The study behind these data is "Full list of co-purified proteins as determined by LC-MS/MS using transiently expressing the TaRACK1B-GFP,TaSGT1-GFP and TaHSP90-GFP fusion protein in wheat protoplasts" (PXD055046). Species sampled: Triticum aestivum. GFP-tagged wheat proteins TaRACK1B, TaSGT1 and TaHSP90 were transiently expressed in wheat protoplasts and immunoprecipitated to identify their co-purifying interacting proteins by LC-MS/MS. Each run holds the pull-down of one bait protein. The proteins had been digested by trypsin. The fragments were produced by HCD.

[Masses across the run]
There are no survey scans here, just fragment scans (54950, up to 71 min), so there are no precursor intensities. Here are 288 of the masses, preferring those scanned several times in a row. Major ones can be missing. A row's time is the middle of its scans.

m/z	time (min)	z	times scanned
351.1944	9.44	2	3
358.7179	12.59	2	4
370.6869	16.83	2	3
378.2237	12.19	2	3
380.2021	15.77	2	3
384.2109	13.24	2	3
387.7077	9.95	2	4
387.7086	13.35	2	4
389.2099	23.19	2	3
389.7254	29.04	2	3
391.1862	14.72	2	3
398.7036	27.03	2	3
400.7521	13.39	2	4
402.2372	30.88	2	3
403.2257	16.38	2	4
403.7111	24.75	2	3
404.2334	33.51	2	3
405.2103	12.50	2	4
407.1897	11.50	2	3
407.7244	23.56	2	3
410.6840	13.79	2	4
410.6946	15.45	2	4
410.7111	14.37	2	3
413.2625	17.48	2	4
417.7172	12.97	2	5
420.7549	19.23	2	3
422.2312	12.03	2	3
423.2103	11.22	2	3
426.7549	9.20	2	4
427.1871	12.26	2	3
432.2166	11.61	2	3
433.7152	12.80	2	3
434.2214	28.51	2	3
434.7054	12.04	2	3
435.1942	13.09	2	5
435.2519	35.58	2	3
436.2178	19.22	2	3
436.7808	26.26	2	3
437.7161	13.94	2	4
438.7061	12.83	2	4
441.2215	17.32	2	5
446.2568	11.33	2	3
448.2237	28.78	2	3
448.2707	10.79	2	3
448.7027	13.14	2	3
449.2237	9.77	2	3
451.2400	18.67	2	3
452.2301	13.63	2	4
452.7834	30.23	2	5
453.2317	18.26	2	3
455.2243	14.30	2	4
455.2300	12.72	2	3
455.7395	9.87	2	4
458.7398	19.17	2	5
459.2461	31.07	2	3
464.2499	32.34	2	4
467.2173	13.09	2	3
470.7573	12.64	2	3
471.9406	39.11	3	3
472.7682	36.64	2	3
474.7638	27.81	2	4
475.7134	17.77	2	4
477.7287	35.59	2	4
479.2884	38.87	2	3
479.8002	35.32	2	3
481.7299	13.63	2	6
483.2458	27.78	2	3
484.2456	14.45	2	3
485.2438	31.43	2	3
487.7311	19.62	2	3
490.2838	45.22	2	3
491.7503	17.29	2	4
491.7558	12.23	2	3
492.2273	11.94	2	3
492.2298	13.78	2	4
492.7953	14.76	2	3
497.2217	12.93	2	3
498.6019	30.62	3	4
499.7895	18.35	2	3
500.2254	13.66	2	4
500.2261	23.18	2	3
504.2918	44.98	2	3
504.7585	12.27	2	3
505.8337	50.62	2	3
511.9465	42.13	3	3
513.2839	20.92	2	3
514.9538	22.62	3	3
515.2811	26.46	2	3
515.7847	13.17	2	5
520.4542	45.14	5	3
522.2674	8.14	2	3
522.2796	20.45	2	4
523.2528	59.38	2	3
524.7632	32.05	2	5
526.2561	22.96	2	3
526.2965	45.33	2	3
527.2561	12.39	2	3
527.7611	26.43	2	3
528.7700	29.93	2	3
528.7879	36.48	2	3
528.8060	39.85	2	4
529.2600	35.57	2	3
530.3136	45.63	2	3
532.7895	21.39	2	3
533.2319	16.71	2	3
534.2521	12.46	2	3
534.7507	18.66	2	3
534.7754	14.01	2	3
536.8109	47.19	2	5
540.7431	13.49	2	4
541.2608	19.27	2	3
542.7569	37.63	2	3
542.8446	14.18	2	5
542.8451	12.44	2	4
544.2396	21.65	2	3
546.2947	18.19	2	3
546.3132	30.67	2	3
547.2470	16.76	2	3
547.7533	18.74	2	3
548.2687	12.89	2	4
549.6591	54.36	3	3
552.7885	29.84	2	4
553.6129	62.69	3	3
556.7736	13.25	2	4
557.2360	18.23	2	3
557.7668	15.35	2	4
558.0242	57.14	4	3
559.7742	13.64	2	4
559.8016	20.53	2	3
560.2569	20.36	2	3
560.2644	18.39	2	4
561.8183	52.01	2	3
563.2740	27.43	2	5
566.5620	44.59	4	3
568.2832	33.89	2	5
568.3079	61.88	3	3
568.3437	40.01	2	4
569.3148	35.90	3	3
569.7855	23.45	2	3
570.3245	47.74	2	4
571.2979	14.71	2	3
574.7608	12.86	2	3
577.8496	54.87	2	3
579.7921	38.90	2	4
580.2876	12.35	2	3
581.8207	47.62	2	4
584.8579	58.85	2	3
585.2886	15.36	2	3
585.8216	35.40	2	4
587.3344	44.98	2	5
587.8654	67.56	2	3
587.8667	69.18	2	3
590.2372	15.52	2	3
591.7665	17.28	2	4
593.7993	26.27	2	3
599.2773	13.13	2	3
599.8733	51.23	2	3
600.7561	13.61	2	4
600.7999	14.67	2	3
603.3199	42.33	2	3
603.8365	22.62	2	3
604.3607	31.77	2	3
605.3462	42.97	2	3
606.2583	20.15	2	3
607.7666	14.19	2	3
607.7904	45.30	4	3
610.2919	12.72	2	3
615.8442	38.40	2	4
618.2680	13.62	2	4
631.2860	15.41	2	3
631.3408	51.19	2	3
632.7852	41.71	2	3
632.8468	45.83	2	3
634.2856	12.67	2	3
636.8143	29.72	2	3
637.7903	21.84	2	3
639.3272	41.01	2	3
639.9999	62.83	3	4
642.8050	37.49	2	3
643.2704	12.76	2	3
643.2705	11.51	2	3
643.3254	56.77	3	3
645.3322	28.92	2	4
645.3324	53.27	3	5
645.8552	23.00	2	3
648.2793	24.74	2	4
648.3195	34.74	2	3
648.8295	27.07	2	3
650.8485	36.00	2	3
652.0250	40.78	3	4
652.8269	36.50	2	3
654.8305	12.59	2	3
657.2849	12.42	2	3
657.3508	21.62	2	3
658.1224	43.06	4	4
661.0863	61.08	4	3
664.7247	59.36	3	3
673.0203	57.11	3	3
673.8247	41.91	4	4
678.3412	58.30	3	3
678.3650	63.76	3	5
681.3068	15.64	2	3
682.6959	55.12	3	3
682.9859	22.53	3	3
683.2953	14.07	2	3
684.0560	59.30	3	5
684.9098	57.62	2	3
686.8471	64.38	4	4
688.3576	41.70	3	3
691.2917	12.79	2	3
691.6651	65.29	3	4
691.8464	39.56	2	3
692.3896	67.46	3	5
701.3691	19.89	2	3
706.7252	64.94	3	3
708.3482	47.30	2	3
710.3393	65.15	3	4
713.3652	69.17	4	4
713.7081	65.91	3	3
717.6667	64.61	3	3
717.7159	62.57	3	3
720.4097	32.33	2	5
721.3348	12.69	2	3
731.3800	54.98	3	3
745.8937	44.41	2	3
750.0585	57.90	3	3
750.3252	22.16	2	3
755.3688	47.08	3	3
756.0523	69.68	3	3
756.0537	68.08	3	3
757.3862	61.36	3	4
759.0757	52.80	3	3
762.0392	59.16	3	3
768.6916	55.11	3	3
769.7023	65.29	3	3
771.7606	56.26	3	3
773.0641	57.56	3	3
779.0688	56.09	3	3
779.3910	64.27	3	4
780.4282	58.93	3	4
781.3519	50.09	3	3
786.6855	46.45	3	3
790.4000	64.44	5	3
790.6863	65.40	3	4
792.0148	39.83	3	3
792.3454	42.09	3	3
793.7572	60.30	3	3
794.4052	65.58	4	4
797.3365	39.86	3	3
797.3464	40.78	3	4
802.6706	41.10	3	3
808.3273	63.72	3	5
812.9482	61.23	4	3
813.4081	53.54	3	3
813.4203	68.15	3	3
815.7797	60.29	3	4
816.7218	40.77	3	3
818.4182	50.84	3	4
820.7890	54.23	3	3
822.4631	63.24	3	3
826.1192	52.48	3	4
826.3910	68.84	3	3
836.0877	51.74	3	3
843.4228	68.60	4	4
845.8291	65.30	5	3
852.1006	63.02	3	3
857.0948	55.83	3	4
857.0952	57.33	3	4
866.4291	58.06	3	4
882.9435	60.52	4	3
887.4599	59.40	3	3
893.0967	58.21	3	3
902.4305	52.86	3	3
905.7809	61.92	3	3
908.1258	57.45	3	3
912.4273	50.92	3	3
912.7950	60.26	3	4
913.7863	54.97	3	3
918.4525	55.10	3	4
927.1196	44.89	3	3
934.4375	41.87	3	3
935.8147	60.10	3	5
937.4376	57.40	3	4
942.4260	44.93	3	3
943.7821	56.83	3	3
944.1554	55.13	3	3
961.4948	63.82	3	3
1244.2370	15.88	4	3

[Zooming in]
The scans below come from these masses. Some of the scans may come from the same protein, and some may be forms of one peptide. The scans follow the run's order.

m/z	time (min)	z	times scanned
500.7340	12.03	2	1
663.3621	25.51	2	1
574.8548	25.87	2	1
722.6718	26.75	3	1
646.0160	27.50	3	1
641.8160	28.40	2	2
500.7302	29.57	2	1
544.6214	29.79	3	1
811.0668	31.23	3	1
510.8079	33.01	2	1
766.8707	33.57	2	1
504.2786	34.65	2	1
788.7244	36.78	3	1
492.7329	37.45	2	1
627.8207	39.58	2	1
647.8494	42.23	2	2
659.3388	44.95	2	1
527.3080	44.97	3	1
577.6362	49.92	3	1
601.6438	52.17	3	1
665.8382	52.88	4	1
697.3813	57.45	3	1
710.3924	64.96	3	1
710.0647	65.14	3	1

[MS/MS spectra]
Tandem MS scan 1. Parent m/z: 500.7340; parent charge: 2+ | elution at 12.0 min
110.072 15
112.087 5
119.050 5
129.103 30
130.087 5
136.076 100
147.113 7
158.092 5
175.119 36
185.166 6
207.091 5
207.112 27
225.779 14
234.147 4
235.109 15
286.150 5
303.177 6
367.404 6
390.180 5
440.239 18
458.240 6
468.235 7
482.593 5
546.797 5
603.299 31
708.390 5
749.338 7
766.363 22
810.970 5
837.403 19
Candidate sequences:
#1 YAYYHQR, 99%
Source protein: Signal recognition particle 54 kDa protein (A0A3B5Y4D9)
Labelled peaks: 110.072 (imm. H), 112.087 (imm. R-NH3), 136.076 (imm. Y), 158.092 (y1-NH3), 175.119 (y1), 207.112 (a2), 235.109 (b2), 286.150 (y2-NH3), 303.177 (y2), 440.239 (y3), 603.299 (y4), 749.338 (y5-NH3), 766.363 (y5), 837.403 (y6)

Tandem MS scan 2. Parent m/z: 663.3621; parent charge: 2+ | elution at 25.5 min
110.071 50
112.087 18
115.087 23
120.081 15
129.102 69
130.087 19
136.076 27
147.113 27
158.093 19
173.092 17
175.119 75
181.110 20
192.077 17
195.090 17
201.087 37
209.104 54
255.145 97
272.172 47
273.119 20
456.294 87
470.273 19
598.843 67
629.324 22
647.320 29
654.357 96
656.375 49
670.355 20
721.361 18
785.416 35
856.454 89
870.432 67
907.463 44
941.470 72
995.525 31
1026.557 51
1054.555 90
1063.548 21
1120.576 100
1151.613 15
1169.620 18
Candidate sequences:
#1 EALRAEAEALPR, 99%
Source protein: sulfate adenylyltransferase (CAMPLR22A2D_LOCUS279, A0A9R1JDR9)
Labelled peaks: 112.087 (imm. R-NH3), 158.093 (y1-NH3), 173.092 (a2), 175.119 (y1), 201.087 (b2), 255.145 (y2-NH3), 272.172 (y2), 456.294 (y4), 470.273 (b4), 598.843 (y11^2), 654.357 (prec-H2O^2), 656.375 (y6), 670.355 (b6), 785.416 (y7), 856.454 (y8), 870.432 (b8), 941.470 (b9), 995.525 (y9-NH3), 1026.557 (a10), 1054.555 (b10), 1151.613 (b11)

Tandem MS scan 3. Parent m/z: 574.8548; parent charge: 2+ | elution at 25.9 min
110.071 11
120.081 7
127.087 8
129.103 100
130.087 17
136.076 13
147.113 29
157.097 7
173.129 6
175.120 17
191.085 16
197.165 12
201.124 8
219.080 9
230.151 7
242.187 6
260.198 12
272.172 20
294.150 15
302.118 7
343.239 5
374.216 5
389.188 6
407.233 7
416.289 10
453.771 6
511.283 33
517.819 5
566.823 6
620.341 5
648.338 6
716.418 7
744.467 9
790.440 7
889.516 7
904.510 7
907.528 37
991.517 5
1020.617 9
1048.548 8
Candidate sequences:
#1 KIYSQIGVIK, 65%
#2 KIYSQLGVIK, 30%
I/L variants: identical fragment masses.
Source protein: Eukaryotic translation initiation factor 3 subunit B (CFC21_068226, A0A9R1KPF5)
Labelled peaks under the best match: 129.103 (y1-H2O), 130.087 (y1-NH3), 136.076 (imm. Y), 147.113 (y1), 242.187 (b2), 260.198 (y2), 416.289 (y4), 620.341 (b5), 744.467 (y7), 889.516 (b8), 907.528 (y8), 1020.617 (y9)

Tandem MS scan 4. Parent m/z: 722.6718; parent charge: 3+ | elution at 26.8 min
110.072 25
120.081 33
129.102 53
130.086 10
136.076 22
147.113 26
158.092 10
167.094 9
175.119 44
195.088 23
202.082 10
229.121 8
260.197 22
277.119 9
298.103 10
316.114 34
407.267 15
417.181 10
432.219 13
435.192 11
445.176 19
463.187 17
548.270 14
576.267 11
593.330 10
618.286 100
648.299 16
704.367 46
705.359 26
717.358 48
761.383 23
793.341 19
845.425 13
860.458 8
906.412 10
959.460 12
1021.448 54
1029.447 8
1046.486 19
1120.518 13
Candidate sequences:
#1 KYEQEDLDVSNQVGEQER, 99%
Source protein: Eukaryotic translation initiation factor 3 subunit B (CFC21_068226, A0A9R1KPF5)
Labelled peaks: 136.076 (imm. Y), 158.092 (y1-NH3), 175.119 (y1), 202.082 (int SN), 432.219 (y3), 618.286 (y5), 717.358 (y6), 793.341 (b6), 845.425 (y7), 906.412 (b7), 959.460 (y8), 1021.448 (b8), 1029.447 (y9-NH3), 1046.486 (y9), 1120.518 (b9)

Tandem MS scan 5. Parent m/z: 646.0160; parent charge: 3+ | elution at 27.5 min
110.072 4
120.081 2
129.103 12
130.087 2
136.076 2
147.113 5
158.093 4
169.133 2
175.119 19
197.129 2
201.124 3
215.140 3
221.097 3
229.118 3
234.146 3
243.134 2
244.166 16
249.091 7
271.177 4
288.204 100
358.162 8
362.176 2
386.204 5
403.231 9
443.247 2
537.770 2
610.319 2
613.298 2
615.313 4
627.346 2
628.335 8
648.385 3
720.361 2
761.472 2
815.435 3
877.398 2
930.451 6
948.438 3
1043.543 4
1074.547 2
Candidate sequences:
#1 PRPPSLLTPEKEEDISK, 90%
Source protein: Eukaryotic translation initiation factor 3 subunit B (CFC21_068226, A0A9R1KPF5)
Labelled peaks: 129.103 (y1-H2O), 130.087 (y1-NH3), 147.113 (y1), 234.146 (y2), 537.770 (y9^2), 648.385 (b6), 761.472 (b7), 1074.547 (y9)

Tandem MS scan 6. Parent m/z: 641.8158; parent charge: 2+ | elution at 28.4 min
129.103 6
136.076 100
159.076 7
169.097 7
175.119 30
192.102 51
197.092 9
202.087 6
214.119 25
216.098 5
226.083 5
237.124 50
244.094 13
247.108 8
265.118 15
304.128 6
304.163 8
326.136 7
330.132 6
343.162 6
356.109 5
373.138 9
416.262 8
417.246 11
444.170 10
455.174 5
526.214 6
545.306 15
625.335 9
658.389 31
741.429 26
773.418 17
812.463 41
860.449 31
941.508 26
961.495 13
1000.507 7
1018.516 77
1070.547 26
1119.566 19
Candidate sequences:
#1 YTGTSDLQLER, 99%
Source protein: Tubulin beta-2 chain (TUBB2, Q9ZRB1)
Labelled peaks: 136.076 (imm. Y), 159.076 (int TG), 175.119 (y1), 237.124 (a2), 247.108 (b2-H2O), 265.118 (b2), 304.128 (b3-H2O), 304.163 (y2), 417.246 (y3), 545.306 (y4), 658.389 (y5), 773.418 (y6), 860.449 (y7), 961.495 (y8), 1000.507 (y9-H2O), 1018.516 (y9), 1119.566 (y10)

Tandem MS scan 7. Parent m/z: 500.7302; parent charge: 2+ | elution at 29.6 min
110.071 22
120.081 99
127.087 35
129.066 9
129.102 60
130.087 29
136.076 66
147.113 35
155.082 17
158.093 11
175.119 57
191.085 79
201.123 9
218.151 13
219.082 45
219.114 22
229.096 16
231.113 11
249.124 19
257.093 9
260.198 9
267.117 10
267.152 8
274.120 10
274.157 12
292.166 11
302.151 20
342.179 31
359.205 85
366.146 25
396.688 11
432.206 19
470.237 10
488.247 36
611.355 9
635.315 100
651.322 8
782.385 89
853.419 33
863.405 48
Candidate sequences:
#1 M[Oxidation]AFFEPSR, 99%
Source protein: sulfate adenylyltransferase (CAMPLR22A2D_LOCUS279, A0A9R1JDR9)
Labelled peaks: 120.081 (imm. F), 155.082 (b2-CH4SO), 158.093 (y1-NH3), 175.119 (y1), 191.085 (a2), 219.082 (b2), 219.114 (int AF), 302.151 (b3-CH4SO), 342.179 (y3-NH3), 359.205 (y3), 366.146 (b3), 470.237 (y4-H2O), 488.247 (y4), 635.315 (y5), 782.385 (y6), 853.419 (y7)

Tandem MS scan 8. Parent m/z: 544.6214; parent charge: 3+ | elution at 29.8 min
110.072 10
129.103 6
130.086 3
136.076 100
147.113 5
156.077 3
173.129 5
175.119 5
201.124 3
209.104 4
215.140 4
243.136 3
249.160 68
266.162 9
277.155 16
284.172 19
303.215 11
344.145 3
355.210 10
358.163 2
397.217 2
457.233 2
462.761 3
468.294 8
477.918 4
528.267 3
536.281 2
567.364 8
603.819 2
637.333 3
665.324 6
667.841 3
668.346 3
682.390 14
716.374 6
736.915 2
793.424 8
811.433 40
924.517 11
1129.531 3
Candidate sequences:
#1 LSPQQLRDEFDKR, 90%
Source protein: sulfate adenylyltransferase (CAMPLR22A2D_LOCUS279, A0A9R1JDR9)
Labelled peaks: 173.129 (a2), 175.119 (y1), 201.124 (b2), 303.215 (y2), 477.918 (y11^3), 536.281 (b5-H2O), 603.819 (y9^2), 665.324 (b11^2), 667.841 (y10^2), 668.346 (y10^2 M+1), 716.374 (y11^2)

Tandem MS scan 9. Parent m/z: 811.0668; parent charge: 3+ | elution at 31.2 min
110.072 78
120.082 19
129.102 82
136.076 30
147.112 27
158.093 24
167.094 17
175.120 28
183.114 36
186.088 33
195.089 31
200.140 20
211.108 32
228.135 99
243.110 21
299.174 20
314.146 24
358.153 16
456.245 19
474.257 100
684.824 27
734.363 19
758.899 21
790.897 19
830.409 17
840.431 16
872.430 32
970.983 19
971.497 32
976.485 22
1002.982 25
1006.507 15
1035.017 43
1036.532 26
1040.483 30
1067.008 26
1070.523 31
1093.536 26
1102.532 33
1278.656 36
Candidate sequences:
#1 INAGANFYIVGRDPAGM[Oxidation]GHPTEK, 90%
Source protein: sulfate adenylyltransferase (CAMPLR22A2D_LOCUS279, A0A9R1JDR9)
Labelled peaks: 110.072 (imm. H), 120.082 (imm. F), 129.102 (y1-H2O), 136.076 (imm. Y), 147.112 (y1), 158.093 (int NA-CO), 167.094 (int GH-CO), 186.088 (int NA), 195.089 (int GH), 200.140 (a2), 211.108 (b2-NH3), 228.135 (b2), 243.110 (int NAG), 299.174 (b3), 314.146 (int NAGA), 456.245 (y4-H2O), 474.257 (y4), 684.824 (y13^2), 734.363 (y14^2), 758.899 (y15-CH4SO^2), 790.897 (y15^2), 840.431 (y16-CH4SO^2), 872.430 (y16^2), 970.983 (y18-CH4SO^2), 976.485 (y10-CH4SO), 1002.982 (y18^2), 1035.017 (y20-CH4SO^2), 1040.483 (y10), 1067.008 (y20^2), 1093.536 (y21-H2O^2), 1102.532 (y21^2)

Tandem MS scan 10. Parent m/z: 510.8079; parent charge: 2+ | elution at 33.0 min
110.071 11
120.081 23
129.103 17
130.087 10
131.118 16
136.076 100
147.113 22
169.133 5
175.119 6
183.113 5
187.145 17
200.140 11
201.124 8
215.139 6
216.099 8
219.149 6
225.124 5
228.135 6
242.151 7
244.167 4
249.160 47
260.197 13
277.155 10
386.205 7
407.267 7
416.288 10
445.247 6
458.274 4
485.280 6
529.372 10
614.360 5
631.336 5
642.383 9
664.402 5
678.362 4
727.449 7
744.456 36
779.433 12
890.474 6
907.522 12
Candidate sequences:
#1 IYSQIGVIK, 65%
#2 IYSQLGVIK, 30%
I/L variants: identical fragment masses.
Source protein: Eukaryotic translation initiation factor 3 subunit B (CFC21_068226, A0A9R1KPF5)
Labelled peaks under the best match: 129.103 (y1-H2O), 130.087 (y1-NH3), 136.076 (imm. Y), 147.113 (y1), 216.099 (int SQ), 242.151 (int QI), 249.160 (a2), 260.197 (y2), 277.155 (b2), 386.205 (int SQIG), 416.288 (y4), 529.372 (y5), 744.456 (y7), 907.522 (y8)

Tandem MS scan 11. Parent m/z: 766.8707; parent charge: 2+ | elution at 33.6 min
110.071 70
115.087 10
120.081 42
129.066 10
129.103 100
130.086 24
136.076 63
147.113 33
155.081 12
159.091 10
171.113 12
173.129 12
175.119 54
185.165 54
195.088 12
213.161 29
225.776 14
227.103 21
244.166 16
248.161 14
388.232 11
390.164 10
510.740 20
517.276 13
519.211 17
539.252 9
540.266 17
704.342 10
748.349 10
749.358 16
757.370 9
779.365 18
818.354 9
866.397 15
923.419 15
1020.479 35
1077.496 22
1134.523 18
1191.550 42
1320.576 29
Candidate sequences:
#1 VLEGGGPGSFDEGGVR, 99%
Source protein: Glycosyl hydrolase family 32 N-terminal domain-containing protein (CFC21_026442, A0A9R1EL59)
Labelled peaks: 120.081 (imm. F), 155.081 (int GP), 175.119 (y1), 185.165 (a2), 213.161 (b2), 388.232 (y4), 510.740 (y10^2), 517.276 (y5), 539.252 (y11^2), 779.365 (y7), 866.397 (y8), 923.419 (y9), 1020.479 (y10), 1077.496 (y11), 1134.523 (y12), 1191.550 (y13), 1320.576 (y14)

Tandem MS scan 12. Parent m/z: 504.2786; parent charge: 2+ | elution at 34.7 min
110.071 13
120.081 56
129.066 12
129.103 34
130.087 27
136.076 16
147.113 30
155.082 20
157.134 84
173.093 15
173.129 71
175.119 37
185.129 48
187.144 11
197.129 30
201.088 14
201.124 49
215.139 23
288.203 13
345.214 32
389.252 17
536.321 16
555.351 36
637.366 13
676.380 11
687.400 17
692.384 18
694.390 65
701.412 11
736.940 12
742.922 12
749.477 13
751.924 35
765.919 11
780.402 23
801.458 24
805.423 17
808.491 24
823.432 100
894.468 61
Candidate sequences:
#1 LAEGTFTLR, 99%
Source protein: Signal recognition particle 54 kDa protein (A0A3B5Y4D9)
Labelled peaks: 120.081 (imm. F), 157.134 (a2), 173.093 (int AE-CO), 175.119 (y1), 185.129 (b2), 187.144 (int TL-CO), 197.129 (int TL-H2O), 201.088 (int AE), 215.139 (int TL), 288.203 (y2), 389.252 (y3), 536.321 (y4), 637.366 (y5), 676.380 (y6-H2O), 694.390 (y6), 805.423 (y7-H2O), 823.432 (y7), 894.468 (y8)

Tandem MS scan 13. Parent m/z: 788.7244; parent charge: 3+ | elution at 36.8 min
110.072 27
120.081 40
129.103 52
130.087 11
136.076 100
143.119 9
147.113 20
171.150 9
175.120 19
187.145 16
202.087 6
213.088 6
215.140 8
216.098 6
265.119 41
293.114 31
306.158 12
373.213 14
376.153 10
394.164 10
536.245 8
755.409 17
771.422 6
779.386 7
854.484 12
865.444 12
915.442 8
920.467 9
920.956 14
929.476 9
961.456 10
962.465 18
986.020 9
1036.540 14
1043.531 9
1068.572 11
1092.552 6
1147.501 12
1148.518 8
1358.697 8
Candidate sequences:
#1 KNNVALDVVDFGETDDEKPEK via the M+2 peak, 90%
Source protein: 26S proteasome non-ATPase regulatory subunit 4 homolog (CFC21_058254, A0A9R1GN82)
Labelled peaks: 120.081 (imm. F), 129.103 (y1-H2O), 130.087 (y1-NH3), 147.113 (y1), 373.213 (y3), 755.409 (b7), 854.484 (b8), 961.456 (y8), 962.465 (y8 M+1), 1068.572 (b10), 1147.501 (y10)

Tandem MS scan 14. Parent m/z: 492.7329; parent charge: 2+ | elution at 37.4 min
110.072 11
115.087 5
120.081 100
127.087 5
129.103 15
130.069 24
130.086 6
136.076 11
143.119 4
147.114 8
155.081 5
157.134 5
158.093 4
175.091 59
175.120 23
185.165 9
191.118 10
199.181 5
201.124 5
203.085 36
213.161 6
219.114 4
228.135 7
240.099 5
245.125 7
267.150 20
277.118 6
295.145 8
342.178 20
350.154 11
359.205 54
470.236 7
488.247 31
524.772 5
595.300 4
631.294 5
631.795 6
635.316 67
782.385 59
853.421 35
Relative to scan 7, this peptide measures about 15.99 Da lighter. The peaks in common include that scan's y1, y3, y4, y5, y6 and y7. Shifted by that mass: that scan's b2 to 203.085, b3 to 350.154.
Candidate sequences:
#1 MAFFEPSR, 99%
Source protein: sulfate adenylyltransferase (CAMPLR22A2D_LOCUS279, A0A9R1JDR9)
Labelled peaks: 120.081 (imm. F), 158.093 (y1-NH3), 175.091 (a2), 175.120 (y1), 191.118 (int AF-CO), 203.085 (b2), 219.114 (int AF), 245.125 (y2-NH3), 267.150 (int FF-CO), 277.118 (int FE), 295.145 (int FF), 342.178 (y3-NH3), 350.154 (b3), 359.205 (y3), 470.236 (y4-H2O), 488.247 (y4), 635.316 (y5), 782.385 (y6), 853.421 (y7)

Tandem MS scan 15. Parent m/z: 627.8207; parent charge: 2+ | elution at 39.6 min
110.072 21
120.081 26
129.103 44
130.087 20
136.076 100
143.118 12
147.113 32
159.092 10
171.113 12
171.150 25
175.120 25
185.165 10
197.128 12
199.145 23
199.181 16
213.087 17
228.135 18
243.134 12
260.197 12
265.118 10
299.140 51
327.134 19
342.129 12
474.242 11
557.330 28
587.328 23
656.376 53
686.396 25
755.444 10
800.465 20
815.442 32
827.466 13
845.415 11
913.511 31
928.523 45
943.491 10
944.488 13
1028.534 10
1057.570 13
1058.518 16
Candidate sequences:
#1 VPDEWAPAEIK, 99%
Source protein: Eukaryotic translation initiation factor 3 subunit B (CFC21_068226, A0A9R1KPF5)
Labelled peaks: 129.103 (y1-H2O), 130.087 (y1-NH3), 147.113 (y1), 159.092 (imm. W), 197.128 (b2), 260.197 (y2), 557.330 (y5), 943.491 (y8), 1058.518 (y9)

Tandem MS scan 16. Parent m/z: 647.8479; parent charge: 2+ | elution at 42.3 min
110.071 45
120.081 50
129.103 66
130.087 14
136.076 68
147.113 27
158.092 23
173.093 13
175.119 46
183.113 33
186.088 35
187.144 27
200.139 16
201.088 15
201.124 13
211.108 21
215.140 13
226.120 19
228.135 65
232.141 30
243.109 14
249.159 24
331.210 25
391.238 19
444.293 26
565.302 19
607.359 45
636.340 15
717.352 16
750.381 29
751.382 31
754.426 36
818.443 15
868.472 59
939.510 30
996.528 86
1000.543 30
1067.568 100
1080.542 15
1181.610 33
Candidate sequences:
#1 INAGANFYIVGR, 99%
Source protein: sulfate adenylyltransferase (CAMPLR22A2D_LOCUS279, A0A9R1JDR9)
Labelled peaks: 120.081 (imm. F), 136.076 (imm. Y), 158.092 (y1-NH3), 175.119 (y1), 186.088 (int NA), 200.139 (a2), 211.108 (b2-NH3), 228.135 (b2), 232.141 (y2), 243.109 (int NAG), 331.210 (y3), 444.293 (y4), 607.359 (y5), 754.426 (y6), 868.472 (y7), 939.510 (y8), 996.528 (y9), 1067.568 (y10), 1181.610 (y11)

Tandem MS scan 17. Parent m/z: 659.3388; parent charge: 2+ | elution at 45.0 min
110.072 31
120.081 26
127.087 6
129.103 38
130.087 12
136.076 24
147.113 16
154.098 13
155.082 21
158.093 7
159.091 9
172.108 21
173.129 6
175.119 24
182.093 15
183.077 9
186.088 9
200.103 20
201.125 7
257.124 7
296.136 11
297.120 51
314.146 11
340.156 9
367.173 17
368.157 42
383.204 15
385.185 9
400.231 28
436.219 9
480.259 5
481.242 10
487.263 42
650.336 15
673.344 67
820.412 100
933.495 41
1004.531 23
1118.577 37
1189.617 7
Candidate sequences:
#1 QANALFWSPAGR, 99%
Source protein: Eukaryotic translation initiation factor 3 subunit B (CFC21_068226, A0A9R1KPF5)
Labelled peaks: 120.081 (imm. F), 158.093 (y1-NH3), 159.091 (imm. W), 172.108 (a2), 175.119 (y1), 182.093 (b2-H2O), 183.077 (b2-NH3), 186.088 (int AN), 200.103 (b2), 257.124 (int ANA), 296.136 (b3-H2O), 297.120 (b3-NH3), 314.146 (b3), 367.173 (b4-H2O), 368.157 (b4-NH3), 383.204 (y4-NH3), 385.185 (b4), 400.231 (y4), 480.259 (b5-H2O), 481.242 (b5-NH3), 487.263 (y5), 650.336 (prec-H2O^2), 673.344 (y6), 820.412 (y7), 933.495 (y8), 1004.531 (y9), 1118.577 (y10), 1189.617 (y11)

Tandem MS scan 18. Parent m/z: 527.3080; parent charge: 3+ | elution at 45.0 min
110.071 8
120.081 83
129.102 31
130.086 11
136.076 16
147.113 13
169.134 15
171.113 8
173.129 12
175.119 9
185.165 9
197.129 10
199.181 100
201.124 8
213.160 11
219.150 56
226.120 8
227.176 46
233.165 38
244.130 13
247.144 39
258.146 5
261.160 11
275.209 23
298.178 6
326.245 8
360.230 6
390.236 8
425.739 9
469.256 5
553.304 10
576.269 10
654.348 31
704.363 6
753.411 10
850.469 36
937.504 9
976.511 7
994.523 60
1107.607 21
Candidate sequences:
#1 IIVFIGSPVTYDKK, 99%
Source protein: 26S proteasome non-ATPase regulatory subunit 4 homolog (CFC21_058254, A0A9R1GN82)
Labelled peaks: 120.081 (imm. F), 129.102 (y1-H2O), 130.086 (y1-NH3), 136.076 (imm. Y), 147.113 (y1), 169.134 (int PV-CO), 171.113 (int IG), 173.129 (int VT-CO), 185.165 (int IV-CO), 197.129 (int PV), 199.181 (a2), 201.124 (int VT), 213.160 (int IV), 219.150 (int VF-CO), 227.176 (b2), 233.165 (int FI-CO), 244.130 (int DK), 247.144 (int VF), 258.146 (int IGS), 261.160 (int FI), 275.209 (y2), 298.178 (int PVT), 326.245 (b3), 360.230 (int IVF), 390.236 (y3), 425.739 (y7^2), 469.256 (y8^2), 553.304 (y4), 576.269 (int PVTYD), 654.348 (y5), 704.363 (int PVTYDK), 753.411 (y6), 850.469 (y7), 937.504 (y8), 976.511 (y9-H2O), 994.523 (y9), 1107.607 (y10)

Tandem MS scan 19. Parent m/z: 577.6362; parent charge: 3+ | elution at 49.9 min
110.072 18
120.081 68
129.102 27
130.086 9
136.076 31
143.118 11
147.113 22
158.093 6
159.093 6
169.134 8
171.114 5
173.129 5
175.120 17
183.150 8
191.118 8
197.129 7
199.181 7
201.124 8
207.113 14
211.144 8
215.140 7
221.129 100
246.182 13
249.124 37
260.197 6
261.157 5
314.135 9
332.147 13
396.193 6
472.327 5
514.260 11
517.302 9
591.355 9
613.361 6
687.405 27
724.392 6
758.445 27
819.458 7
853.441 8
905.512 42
Candidate sequences:
#1 ERDIPIEVFELENK, 80%
#2 none of these, 20%
Source protein: Eukaryotic translation initiation factor 3 subunit B (CFC21_068226, A0A9R1KPF5), if the peptide is right
Labelled peaks: 120.081 (imm. F), 129.102 (y1-H2O), 130.086 (y1-NH3), 147.113 (y1), 249.124 (b4-NH3^2), 261.157 (y2), 514.260 (b4), 724.392 (b6), 853.441 (b7)

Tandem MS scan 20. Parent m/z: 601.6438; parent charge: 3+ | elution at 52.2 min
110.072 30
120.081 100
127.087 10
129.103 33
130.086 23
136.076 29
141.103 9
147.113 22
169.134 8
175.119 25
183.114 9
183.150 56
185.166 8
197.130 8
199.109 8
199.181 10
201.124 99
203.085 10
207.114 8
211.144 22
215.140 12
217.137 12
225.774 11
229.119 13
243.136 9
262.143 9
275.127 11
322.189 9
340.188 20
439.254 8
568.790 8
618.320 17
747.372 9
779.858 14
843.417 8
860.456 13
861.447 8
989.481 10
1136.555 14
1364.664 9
Candidate sequences:
#1 DIPIEVFELENKNDK, 99%
Source protein: Eukaryotic translation initiation factor 3 subunit B (CFC21_068226, A0A9R1KPF5)
Labelled peaks: 120.081 (imm. F), 129.103 (y1-H2O), 130.086 (y1-NH3), 147.113 (y1), 183.150 (int IP-CO), 201.124 (a2), 211.144 (int IP), 215.140 (int IE-CO), 229.119 (b2), 243.136 (int IE), 262.143 (y2), 340.188 (int PIE), 439.254 (b4), 568.790 (y9^2), 618.320 (y5), 747.372 (y6), 843.417 (y7-NH3), 860.456 (y7), 989.481 (y8), 1136.555 (y9), 1364.664 (y11)

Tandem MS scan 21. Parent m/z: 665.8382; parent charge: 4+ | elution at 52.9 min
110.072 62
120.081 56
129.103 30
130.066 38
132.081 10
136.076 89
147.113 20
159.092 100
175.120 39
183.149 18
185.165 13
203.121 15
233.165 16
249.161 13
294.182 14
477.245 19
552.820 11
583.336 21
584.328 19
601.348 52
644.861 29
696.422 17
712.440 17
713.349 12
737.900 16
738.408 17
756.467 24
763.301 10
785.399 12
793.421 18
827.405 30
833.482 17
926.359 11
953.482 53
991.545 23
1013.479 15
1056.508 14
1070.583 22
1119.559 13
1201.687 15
Candidate sequences:
#1 QYWTDSYIQWSPLGTHLATVHR via the M+1 peak, 90%
Source protein: Eukaryotic translation initiation factor 3 subunit B (CFC21_068226, A0A9R1KPF5)
Labelled peaks: 110.072 (imm. H), 136.076 (imm. Y), 159.092 (imm. W), 175.120 (y1), 552.820 (y10^2), 583.336 (y5), 601.348 (y11^2), 644.861 (y12^2), 696.422 (y6), 737.900 (y13^2), 738.408 (y13^2 M+1), 763.301 (b6-H2O), 793.421 (y14-NH3^2), 833.482 (y7), 926.359 (b7-H2O), 991.545 (y9), 1201.687 (y11)

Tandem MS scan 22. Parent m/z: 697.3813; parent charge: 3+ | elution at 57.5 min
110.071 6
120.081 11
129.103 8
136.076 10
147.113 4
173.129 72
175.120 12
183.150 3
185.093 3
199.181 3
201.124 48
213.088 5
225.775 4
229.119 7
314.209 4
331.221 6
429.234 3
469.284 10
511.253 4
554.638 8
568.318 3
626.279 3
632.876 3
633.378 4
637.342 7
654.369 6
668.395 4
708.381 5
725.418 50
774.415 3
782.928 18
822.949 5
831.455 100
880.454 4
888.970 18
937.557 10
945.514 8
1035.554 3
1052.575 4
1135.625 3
Candidate sequences:
#1 SLIDPDGGALVDLVAPPERR, 99%
Source protein: sulfate adenylyltransferase (CAMPLR22A2D_LOCUS279, A0A9R1JDR9)
Labelled peaks: 173.129 (a2), 175.120 (y1), 185.093 (int DP-CO), 201.124 (b2), 213.088 (int DP), 229.119 (int ID), 314.209 (b3), 331.221 (y2), 429.234 (b4), 469.284 (y8^2), 511.253 (int PDGGAL), 632.876 (y11^2), 633.378 (y11^2 M+1), 637.342 (y5-NH3), 654.369 (y5), 668.395 (y12^2), 708.381 (y6-NH3), 725.418 (y6), 774.415 (y15-NH3^2), 782.928 (y15^2), 822.949 (y16-NH3^2), 831.455 (y16^2), 880.454 (y17-NH3^2), 888.970 (y17^2), 937.557 (y8), 945.514 (y18^2), 1035.554 (y9-NH3), 1052.575 (y9)

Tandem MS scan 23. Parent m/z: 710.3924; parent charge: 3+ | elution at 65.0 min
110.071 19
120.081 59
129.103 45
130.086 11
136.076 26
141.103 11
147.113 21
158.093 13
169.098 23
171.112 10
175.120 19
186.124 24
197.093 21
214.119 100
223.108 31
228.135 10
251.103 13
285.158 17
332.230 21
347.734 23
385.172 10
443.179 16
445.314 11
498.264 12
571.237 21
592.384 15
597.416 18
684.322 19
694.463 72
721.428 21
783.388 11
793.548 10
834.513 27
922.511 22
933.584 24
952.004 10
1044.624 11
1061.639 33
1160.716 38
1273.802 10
Candidate sequences:
#1 VNAPTEDQIVQVLEFIGKK via the M+1 peak, 99%
Source protein: AAA+ ATPase domain-containing protein (LOC123105353, A0A3B6KR08)
Labelled peaks: 120.081 (imm. F), 129.103 (y1-H2O), 130.086 (y1-NH3), 141.103 (int AP-CO), 147.113 (y1), 169.098 (int AP), 171.112 (int IG), 186.124 (a2), 197.093 (b2-NH3), 214.119 (b2), 228.135 (int VQ), 285.158 (b3), 332.230 (y3), 443.179 (int PTED), 445.314 (y4), 571.237 (int PTEDQ), 592.384 (y5), 684.322 (int PTEDQI), 721.428 (y6), 834.513 (y7), 922.511 (y16^2), 933.584 (y8), 1044.624 (y9-NH3), 1061.639 (y9), 1160.716 (y10), 1273.802 (y11)

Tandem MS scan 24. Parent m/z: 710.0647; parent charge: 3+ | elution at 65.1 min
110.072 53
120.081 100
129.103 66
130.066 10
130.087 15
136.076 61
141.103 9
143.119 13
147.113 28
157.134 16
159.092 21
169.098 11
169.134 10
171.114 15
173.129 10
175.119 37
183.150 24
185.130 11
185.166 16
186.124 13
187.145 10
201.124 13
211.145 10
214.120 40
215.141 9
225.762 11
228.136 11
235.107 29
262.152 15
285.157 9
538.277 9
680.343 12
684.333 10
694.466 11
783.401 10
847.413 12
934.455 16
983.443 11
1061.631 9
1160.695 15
Candidate sequences:
#1 VNAPTEDQIVQVLEFIGKK, 75%
#2 none of these, 25%
Source protein: AAA+ ATPase domain-containing protein (LOC123105353, A0A3B6KR08), if the peptide is right
Labelled peaks: 120.081 (imm. F), 129.103 (y1-H2O), 130.087 (y1-NH3), 147.113 (y1), 186.124 (a2), 214.120 (b2), 285.157 (b3), 1061.631 (y9), 1160.695 (y10)

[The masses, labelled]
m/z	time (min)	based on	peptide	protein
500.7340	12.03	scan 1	YAYYHQR	Signal recognition particle 54 kDa protein (A0A3B5Y4D9)
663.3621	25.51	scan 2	EALRAEAEALPR	sulfate adenylyltransferase (A0A9R1JDR9)
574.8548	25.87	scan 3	KIYSQIGVIK (I or L uncertain)	Eukaryotic translation initiation factor 3 subunit B (A0A9R1KPF5)
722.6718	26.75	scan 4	KYEQEDLDVSNQVGEQER	Eukaryotic translation initiation factor 3 subunit B (A0A9R1KPF5)
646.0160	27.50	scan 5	PRPPSLLTPEKEEDISK	Eukaryotic translation initiation factor 3 subunit B (A0A9R1KPF5)
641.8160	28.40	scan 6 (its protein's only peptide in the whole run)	YTGTSDLQLER	TUBB2 (rests on one peptide)
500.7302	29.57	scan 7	M[Oxidation]AFFEPSR	sulfate adenylyltransferase (A0A9R1JDR9)
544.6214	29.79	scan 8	LSPQQLRDEFDKR	sulfate adenylyltransferase (A0A9R1JDR9)
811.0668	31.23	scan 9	INAGANFYIVGRDPAGM[Oxidation]GHPTEK	sulfate adenylyltransferase (A0A9R1JDR9)
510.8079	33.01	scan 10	IYSQIGVIK (I or L uncertain)	Eukaryotic translation initiation factor 3 subunit B (A0A9R1KPF5)
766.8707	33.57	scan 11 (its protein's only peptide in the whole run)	VLEGGGPGSFDEGGVR	Glycosyl hydrolase family 32 N-terminal domain-containing protein (A0A9R1EL59) (rests on one peptide)
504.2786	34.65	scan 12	LAEGTFTLR	Signal recognition particle 54 kDa protein (A0A3B5Y4D9)
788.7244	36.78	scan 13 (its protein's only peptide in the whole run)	KNNVALDVVDFGETDDEKPEK via the M+2 peak	26S proteasome non-ATPase regulatory subunit 4 homolog (A0A9R1GN82) (rests on one peptide)
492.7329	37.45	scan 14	MAFFEPSR	sulfate adenylyltransferase (A0A9R1JDR9)
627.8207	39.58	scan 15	VPDEWAPAEIK	Eukaryotic translation initiation factor 3 subunit B (A0A9R1KPF5)
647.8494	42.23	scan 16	INAGANFYIVGR	sulfate adenylyltransferase (A0A9R1JDR9)
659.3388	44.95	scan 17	QANALFWSPAGR	Eukaryotic translation initiation factor 3 subunit B (A0A9R1KPF5)
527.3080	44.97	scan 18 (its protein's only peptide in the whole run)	IIVFIGSPVTYDKK	26S proteasome non-ATPase regulatory subunit 4 homolog (A0A9R1GN82) (rests on one peptide)
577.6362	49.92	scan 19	ERDIPIEVFELENK (uncertain)	Eukaryotic translation initiation factor 3 subunit B (A0A9R1KPF5), if the peptide is right
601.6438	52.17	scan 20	DIPIEVFELENKNDK	Eukaryotic translation initiation factor 3 subunit B (A0A9R1KPF5)
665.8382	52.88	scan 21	QYWTDSYIQWSPLGTHLATVHR via the M+1 peak	Eukaryotic translation initiation factor 3 subunit B (A0A9R1KPF5)
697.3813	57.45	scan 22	SLIDPDGGALVDLVAPPERR	sulfate adenylyltransferase (A0A9R1JDR9)
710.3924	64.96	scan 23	VNAPTEDQIVQVLEFIGKK via the M+1 peak	AAA+ ATPase domain-containing protein (A0A3B6KR08)
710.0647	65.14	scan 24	VNAPTEDQIVQVLEFIGKK (uncertain)	AAA+ ATPase domain-containing protein (A0A3B6KR08), if the peptide is right

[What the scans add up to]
- Scans 1 and 12: 2 peptides of Signal recognition particle 54 kDa protein (A0A3B5Y4D9). These scans cover residues 121-127 and 323-331 of its 497 residues.
- Scans 2, 7, 8, 9, 14, 16 and 22: 6 peptides of sulfate adenylyltransferase (CAMPLR22A2D_LOCUS279, A0A9R1JDR9). These scans cover residues 64-95, 241-253, 354-376 and 415-422 of its 477 residues.
- Scans 3, 4, 5, 10, 15, 17, 20 and 21: 8 peptides of Eukaryotic translation initiation factor 3 subunit B (CFC21_068226, A0A9R1KPF5). These scans cover residues 79-88, 149-159, 207-228, 447-461, 511-522, 606-622 and 630-647 of its 715 residues. Scan 19 may belong here too.
- Scans 13 and 18: 2 peptides of 26S proteasome non-ATPase regulatory subunit 4 homolog (CFC21_058254, A0A9R1GN82). These scans cover residues 110-123 and 134-154 of its 404 residues.